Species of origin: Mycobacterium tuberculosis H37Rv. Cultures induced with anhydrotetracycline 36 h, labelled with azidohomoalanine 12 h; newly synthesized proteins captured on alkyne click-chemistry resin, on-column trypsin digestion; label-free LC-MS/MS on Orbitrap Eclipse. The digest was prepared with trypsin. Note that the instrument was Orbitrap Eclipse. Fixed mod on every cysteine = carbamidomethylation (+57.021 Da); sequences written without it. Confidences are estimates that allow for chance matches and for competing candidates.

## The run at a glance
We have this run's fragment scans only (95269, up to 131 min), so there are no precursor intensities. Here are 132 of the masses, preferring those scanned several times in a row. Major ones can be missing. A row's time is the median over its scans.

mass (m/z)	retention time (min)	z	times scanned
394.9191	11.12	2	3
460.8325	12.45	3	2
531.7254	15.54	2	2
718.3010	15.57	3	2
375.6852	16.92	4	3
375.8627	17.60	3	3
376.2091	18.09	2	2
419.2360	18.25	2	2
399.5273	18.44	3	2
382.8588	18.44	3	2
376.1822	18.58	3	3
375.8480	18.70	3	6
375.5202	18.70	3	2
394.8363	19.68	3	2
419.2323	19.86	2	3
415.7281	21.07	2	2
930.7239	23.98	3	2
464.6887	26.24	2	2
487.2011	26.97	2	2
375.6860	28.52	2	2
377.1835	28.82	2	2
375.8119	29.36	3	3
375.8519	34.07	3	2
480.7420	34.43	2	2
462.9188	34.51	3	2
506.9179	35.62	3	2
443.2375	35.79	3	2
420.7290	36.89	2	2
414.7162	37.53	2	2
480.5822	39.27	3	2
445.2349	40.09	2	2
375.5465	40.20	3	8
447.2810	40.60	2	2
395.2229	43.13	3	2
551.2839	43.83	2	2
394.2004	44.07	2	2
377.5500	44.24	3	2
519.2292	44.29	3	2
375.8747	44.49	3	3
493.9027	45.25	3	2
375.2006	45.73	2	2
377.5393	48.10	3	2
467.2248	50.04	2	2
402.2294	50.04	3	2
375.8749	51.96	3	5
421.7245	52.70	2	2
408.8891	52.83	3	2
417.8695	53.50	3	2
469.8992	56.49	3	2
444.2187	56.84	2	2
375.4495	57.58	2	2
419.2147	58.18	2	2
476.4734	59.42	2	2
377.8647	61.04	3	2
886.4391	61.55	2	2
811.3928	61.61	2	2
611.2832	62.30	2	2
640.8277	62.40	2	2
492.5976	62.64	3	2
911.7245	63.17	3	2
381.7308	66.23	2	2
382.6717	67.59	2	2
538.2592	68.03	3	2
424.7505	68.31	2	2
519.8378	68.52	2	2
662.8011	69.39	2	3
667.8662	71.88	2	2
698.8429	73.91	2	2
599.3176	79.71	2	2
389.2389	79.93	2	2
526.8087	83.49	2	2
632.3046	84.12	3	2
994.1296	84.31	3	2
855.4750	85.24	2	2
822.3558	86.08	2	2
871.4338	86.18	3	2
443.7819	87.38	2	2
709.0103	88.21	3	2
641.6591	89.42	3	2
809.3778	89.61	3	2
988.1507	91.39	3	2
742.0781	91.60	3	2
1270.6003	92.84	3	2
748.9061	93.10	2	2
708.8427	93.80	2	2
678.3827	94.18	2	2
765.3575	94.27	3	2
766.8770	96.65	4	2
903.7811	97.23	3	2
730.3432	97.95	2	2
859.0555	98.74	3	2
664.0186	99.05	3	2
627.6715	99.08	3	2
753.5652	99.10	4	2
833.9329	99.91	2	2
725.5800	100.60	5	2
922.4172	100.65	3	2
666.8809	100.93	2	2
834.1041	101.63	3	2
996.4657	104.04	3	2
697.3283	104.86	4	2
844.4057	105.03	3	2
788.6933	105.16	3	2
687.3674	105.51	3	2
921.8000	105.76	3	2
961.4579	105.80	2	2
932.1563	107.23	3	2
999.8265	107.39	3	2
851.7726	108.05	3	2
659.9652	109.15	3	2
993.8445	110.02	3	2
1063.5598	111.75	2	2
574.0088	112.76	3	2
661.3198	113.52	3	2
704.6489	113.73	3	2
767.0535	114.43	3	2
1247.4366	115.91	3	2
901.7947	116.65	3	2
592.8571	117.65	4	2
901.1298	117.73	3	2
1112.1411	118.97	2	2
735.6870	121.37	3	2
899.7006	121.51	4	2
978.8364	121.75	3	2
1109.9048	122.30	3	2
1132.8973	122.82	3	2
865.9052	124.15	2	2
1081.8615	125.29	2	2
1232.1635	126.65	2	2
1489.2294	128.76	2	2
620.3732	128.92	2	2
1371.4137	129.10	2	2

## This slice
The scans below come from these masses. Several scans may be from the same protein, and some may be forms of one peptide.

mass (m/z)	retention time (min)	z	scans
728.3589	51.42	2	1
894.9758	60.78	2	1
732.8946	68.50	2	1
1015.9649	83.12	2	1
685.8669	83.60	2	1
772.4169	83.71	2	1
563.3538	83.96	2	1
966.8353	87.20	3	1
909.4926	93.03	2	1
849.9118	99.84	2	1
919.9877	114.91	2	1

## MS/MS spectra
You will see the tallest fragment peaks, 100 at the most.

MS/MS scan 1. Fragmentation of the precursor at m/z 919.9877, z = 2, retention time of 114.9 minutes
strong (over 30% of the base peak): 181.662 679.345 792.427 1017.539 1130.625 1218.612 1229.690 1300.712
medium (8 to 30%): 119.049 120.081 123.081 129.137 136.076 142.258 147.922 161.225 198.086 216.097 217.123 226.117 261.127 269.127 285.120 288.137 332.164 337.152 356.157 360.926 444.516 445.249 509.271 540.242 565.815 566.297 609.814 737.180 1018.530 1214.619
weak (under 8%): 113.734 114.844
Hits: not identified

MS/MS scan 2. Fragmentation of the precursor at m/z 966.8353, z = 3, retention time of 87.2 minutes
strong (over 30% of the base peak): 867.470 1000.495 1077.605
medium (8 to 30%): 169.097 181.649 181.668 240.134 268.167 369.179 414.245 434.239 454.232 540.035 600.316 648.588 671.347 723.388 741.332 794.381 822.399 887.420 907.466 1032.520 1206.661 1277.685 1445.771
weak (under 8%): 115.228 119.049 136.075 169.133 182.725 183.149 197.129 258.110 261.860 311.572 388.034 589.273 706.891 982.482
Hits:
* VATESAAEQIPVAGEPAAEPIPVAGEPAAR [90%]
Source protein: Uncharacterized membrane protein ArfC (arfC, P9WJG5)
Assigned peaks:
* 169.10 = int. PA
* 169.13 = int. PV-CO
* 197.13 = int. PV
* 240.13 = int. PAA
* 258.11 = int. EQ
* 268.17 = int. PVA
* 369.18 = int. EPAA
* 414.25 = y4
* 434.24 = y9^2
* 454.23 = int. PVAGE
* 600.32 = y6
* 671.35 = y7
* 723.39 = y15^2
* 741.33 = b8-H2O
* 867.47 = y9
* 887.42 = b9
* 982.48 = b10-H2O
* 1000.50 = b10
* 1077.61 = y11
* 1206.66 = y12
* 1277.69 = y13
* 1445.77 = y15

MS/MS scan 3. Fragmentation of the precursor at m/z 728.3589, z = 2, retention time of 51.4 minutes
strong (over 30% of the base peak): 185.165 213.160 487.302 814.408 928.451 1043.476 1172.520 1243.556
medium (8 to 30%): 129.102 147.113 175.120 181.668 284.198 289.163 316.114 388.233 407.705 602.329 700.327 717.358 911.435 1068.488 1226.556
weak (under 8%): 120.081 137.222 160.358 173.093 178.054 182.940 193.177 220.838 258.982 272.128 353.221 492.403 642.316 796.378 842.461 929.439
Hits:
* VIAEDNPDDVVNR [99%]
Source protein: DUF559 domain-containing protein (MT3817, Q7D505)
Assigned peaks:
* 175.12 = y1
* 185.17 = a2
* 213.16 = b2
* 284.20 = b3
* 289.16 = y2
* 316.11 = int. AED
* 388.23 = y3
* 407.71 = y7^2
* 487.30 = y4
* 602.33 = y5
* 642.32 = b6
* 700.33 = y6-NH3
* 717.36 = y6
* 814.41 = y7
* 911.44 = y8-NH3
* 928.45 = y8
* 1043.48 = y9
* 1068.49 = b10
* 1172.52 = y10
* 1243.56 = y11

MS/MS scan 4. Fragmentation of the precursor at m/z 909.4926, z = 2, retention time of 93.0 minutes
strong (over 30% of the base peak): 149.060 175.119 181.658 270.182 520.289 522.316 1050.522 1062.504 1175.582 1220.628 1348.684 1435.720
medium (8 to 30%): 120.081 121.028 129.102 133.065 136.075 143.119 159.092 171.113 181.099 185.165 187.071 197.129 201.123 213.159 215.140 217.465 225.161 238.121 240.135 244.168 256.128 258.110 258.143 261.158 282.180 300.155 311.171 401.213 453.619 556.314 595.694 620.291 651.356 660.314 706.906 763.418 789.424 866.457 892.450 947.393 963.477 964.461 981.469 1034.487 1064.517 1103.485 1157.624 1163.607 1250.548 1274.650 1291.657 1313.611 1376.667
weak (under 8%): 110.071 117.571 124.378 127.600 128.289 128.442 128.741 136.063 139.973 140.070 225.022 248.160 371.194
Hits:
* VAVLSGAGISAESGVPTFR [99%]
Source protein: NAD-dependent protein deacylase (cobB, P9WGG3)
Assigned peaks:
* 120.08 = F immonium
* 143.12 = a2
* 171.11 = b2
* 175.12 = y1
* 185.17 = int. VL-CO
* 197.13 = int. VP
* 201.12 = int. LS
* 213.16 = int. VL
* 240.14 = int. LSG-H2O
* 258.14 = int. LSG
* 270.18 = b3
* 520.29 = y4
* 763.42 = y7
* 892.45 = y8
* 1050.52 = y10
* 1163.61 = y11
* 1220.63 = y12
* 1274.65 = y13-NH3
* 1291.66 = y13
* 1348.68 = y14
* 1435.72 = y15

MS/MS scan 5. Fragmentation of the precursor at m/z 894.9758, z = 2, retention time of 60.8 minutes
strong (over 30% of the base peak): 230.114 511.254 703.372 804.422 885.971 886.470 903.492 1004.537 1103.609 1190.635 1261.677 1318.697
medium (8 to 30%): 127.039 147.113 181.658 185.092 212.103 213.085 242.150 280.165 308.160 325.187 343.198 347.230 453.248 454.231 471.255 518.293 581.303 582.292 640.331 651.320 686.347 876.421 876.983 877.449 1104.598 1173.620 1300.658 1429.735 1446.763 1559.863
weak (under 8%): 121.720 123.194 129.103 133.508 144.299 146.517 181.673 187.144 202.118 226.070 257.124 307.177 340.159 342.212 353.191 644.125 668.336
Hits:
* QTLQGASVTVTGQGNSLK [99%]
Source protein: Immunogenic protein MPT70 (mpt70, P9WNF5)
Assigned peaks:
* 129.10 = y1-H2O
* 147.11 = y1
* 202.12 = a2
* 212.10 = b2-H2O
* 213.09 = b2-NH3
* 230.11 = b2
* 242.15 = int. LQ
* 257.12 = int. QGA
* 325.19 = b3-H2O
* 343.20 = b3
* 347.23 = y3
* 453.25 = b4-H2O
* 454.23 = b4-NH3
* 471.26 = b4
* 511.25 = b5-NH3
* 518.29 = y5
* 581.30 = b6-H2O
* 582.29 = b6-NH3
* 668.34 = b7-H2O
* 686.35 = b7
* 703.37 = y7
* 804.42 = y8
* 885.97 = p-H2O^2
* 886.47 = b9
* 903.49 = y9
* 1004.54 = y10
* 1103.61 = y11
* 1173.62 = y12-NH3
* 1190.64 = y12
* 1261.68 = y13
* 1318.70 = y14
* 1429.74 = y15-NH3
* 1446.76 = y15

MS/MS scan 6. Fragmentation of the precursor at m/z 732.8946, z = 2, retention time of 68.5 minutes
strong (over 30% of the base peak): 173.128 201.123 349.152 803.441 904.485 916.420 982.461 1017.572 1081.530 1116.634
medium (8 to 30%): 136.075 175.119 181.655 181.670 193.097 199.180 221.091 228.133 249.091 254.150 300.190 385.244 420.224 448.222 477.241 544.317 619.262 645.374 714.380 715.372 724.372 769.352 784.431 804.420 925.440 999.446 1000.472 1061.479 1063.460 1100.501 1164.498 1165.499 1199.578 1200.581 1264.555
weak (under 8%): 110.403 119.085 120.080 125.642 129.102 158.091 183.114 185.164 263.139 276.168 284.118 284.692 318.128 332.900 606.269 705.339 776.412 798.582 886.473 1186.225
Hits:
* GYQVITASTGAGALR [99%]
Source protein: Transcriptional regulatory protein KdpE (kdpE, P9WGN1)
Assigned peaks:
* 136.08 = Y immonium
* 158.09 = y1-NH3
* 175.12 = y1
* 193.10 = a2
* 221.09 = b2
* 228.13 = int. QV
* 349.15 = b3
* 385.24 = int. VITA
* 420.22 = a4
* 448.22 = b4
* 544.32 = y6
* 645.37 = y7
* 714.38 = y8-H2O
* 715.37 = b7-H2O
* 724.37 = p-NH3^2
* 803.44 = y9
* 886.47 = y10-H2O
* 904.49 = y10
* 1017.57 = y11
* 1116.63 = y12
Another precursor seems to contribute: TVVTM[Oxidation]FYENSTR (2+), giving b2 201.12, y2 276.17, b3 300.19, y4 477.24, y6 769.35, y7 916.42, y8 1063.46, y9 1164.50

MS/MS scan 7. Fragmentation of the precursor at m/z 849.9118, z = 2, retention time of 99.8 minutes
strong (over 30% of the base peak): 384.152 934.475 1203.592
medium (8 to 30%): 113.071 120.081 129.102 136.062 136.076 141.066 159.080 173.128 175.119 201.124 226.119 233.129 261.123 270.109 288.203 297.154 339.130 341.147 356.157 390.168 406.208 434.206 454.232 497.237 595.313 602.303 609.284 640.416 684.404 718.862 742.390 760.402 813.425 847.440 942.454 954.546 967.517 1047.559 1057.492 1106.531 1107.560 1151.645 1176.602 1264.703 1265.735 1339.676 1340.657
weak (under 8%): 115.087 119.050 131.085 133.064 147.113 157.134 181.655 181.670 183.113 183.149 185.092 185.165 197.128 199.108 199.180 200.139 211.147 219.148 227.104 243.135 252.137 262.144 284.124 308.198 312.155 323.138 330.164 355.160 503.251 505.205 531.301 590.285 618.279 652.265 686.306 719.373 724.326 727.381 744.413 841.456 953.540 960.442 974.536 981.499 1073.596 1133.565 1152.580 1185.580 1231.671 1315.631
Hits:
* FDPYELSSTQGWLR [99%]
Source protein: NAD-dependent protein deacylase (cobB, P9WGG3)
Assigned peaks:
* 120.08 = F immonium
* 136.08 = Y immonium
* 175.12 = y1
* 288.20 = y2
* 312.16 = int. ELS-H2O
* 330.16 = int. ELS
* 390.17 = int. PYE
* 503.25 = int. PYEL
* 505.21 = b4-H2O
* 531.30 = y4
* 590.29 = int. PYELS
* 652.27 = b5
* 718.86 = y12^2
* 847.44 = y7
* 934.48 = y8
* 1047.56 = y9
* 1176.60 = y10
* 1339.68 = y11

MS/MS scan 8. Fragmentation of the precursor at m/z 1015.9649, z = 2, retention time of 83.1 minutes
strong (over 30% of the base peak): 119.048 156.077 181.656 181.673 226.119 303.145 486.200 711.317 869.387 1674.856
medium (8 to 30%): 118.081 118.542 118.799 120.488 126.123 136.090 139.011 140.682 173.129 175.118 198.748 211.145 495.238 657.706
Hits: no reliable match

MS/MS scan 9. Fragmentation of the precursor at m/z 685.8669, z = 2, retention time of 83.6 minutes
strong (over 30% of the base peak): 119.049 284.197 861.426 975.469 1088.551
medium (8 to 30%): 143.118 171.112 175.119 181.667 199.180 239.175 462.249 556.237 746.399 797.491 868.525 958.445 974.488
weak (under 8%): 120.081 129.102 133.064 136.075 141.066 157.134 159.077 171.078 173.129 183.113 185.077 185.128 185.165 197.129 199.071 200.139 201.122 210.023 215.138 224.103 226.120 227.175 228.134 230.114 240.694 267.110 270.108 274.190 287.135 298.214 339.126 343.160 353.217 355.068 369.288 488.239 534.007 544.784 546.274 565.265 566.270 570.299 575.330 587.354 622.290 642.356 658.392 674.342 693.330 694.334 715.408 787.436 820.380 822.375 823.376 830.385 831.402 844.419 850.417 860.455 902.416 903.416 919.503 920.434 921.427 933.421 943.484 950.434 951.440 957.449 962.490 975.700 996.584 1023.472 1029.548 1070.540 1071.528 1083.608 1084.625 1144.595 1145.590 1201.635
Hits:
* ESASQALPGLLER [90%]
Source protein: NAD-dependent protein deacylase (cobB, P9WGG3)
Assigned peaks:
* 175.12 = y1
* 199.07 = b2-H2O
* 270.11 = b3-H2O
* 287.14 = y2-NH3
* 556.24 = b6-H2O
* 587.35 = y5
* 797.49 = y7
* 868.53 = y8
* 996.58 = y9
* 1083.61 = y10
Another precursor seems to contribute: AEMKTDAATLAQEAGNFER (3+), giving y5 622.29, y6 693.33, y7 822.38, y8 950.43

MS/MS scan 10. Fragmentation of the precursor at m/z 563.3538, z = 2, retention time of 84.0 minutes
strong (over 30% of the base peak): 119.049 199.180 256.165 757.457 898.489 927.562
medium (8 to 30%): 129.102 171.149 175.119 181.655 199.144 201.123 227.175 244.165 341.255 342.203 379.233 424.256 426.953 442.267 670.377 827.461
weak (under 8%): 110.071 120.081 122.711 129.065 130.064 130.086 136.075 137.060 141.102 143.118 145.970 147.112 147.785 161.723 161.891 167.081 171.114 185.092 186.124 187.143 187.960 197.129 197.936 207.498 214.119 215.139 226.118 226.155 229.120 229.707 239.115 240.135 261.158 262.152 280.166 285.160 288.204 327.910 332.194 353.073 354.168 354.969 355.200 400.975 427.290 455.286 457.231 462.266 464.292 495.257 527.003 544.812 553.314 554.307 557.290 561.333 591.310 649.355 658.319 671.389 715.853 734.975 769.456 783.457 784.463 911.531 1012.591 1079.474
Hits:
* VVGLPVTTLAR [95%]
Source protein: DUF559 domain-containing protein (MT3817, Q7D505)
Assigned peaks:
* 171.15 = a2
* 175.12 = y1
* 199.14 = b2
* 256.17 = b3
* 379.23 = y7^2
* 561.33 = y5
* 757.46 = y7
* 927.56 = y9

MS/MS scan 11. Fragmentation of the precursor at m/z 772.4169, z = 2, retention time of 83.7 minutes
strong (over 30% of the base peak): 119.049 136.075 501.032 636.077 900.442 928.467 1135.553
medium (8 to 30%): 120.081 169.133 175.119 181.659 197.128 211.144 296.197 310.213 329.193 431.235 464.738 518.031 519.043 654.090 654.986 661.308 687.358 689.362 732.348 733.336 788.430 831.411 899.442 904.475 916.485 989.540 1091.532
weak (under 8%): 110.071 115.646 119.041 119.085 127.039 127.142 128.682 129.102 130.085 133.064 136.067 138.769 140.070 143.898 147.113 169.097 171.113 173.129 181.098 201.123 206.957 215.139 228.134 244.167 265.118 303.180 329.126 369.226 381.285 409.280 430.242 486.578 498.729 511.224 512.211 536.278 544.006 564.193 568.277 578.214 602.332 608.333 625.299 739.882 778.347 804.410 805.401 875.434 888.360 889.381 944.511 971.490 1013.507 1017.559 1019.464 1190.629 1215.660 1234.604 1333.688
Hits:
* IPVVPYAPYGPGSAR [90%]
Source protein: Uncharacterized membrane protein ArfC (arfC, P9WJG5)
Assigned peaks:
* 136.08 = Y immonium
* 175.12 = y1
* 211.14 = b2
* 310.21 = b3
* 381.29 = a4
* 409.28 = b4
* 568.28 = y11^2
* 804.41 = y8
* 875.43 = y9
* 1135.55 = y11
* 1333.69 = y13
Another precursor seems to contribute: EYSDTQSLAEVYPVACATPGR (3+), giving y3 329.19, y4 430.24, y6 661.31, y7 732.35, y8 831.41, y9 928.47, y10 1091.53

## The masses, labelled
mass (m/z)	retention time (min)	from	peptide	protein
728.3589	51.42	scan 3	VIAEDNPDDVVNR	DUF559 domain-containing protein (Q7D505)
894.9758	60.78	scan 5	QTLQGASVTVTGQGNSLK	mpt70
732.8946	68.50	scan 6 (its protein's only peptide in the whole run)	GYQVITASTGAGALR	kdpE (rests on one peptide)
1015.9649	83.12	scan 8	unknown	-
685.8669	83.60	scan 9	ESASQALPGLLER	cobB
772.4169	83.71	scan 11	IPVVPYAPYGPGSAR	arfC
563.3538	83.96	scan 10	VVGLPVTTLAR	DUF559 domain-containing protein (Q7D505)
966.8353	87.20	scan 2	VATESAAEQIPVAGEPAAEPIPVAGEPAAR	arfC
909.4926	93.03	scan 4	VAVLSGAGISAESGVPTFR	cobB
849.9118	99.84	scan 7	FDPYELSSTQGWLR	cobB
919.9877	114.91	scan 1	unknown	-

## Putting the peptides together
- Scans 2 and 11: 2 peptides of Uncharacterized membrane protein ArfC (arfC, P9WJG5). These scans cover residues 71-115 of its 175 residues.
- Scans 3 and 10: 2 peptides of DUF559 domain-containing protein (MT3817, Q7D505). These scans cover residues 167-177 and 317-329 of its 341 residues.
- Scans 4, 7 and 9: 3 peptides of NAD-dependent protein deacylase (cobB, P9WGG3). These scans cover residues 3-21, 31-44 and 219-231 of its 237 residues.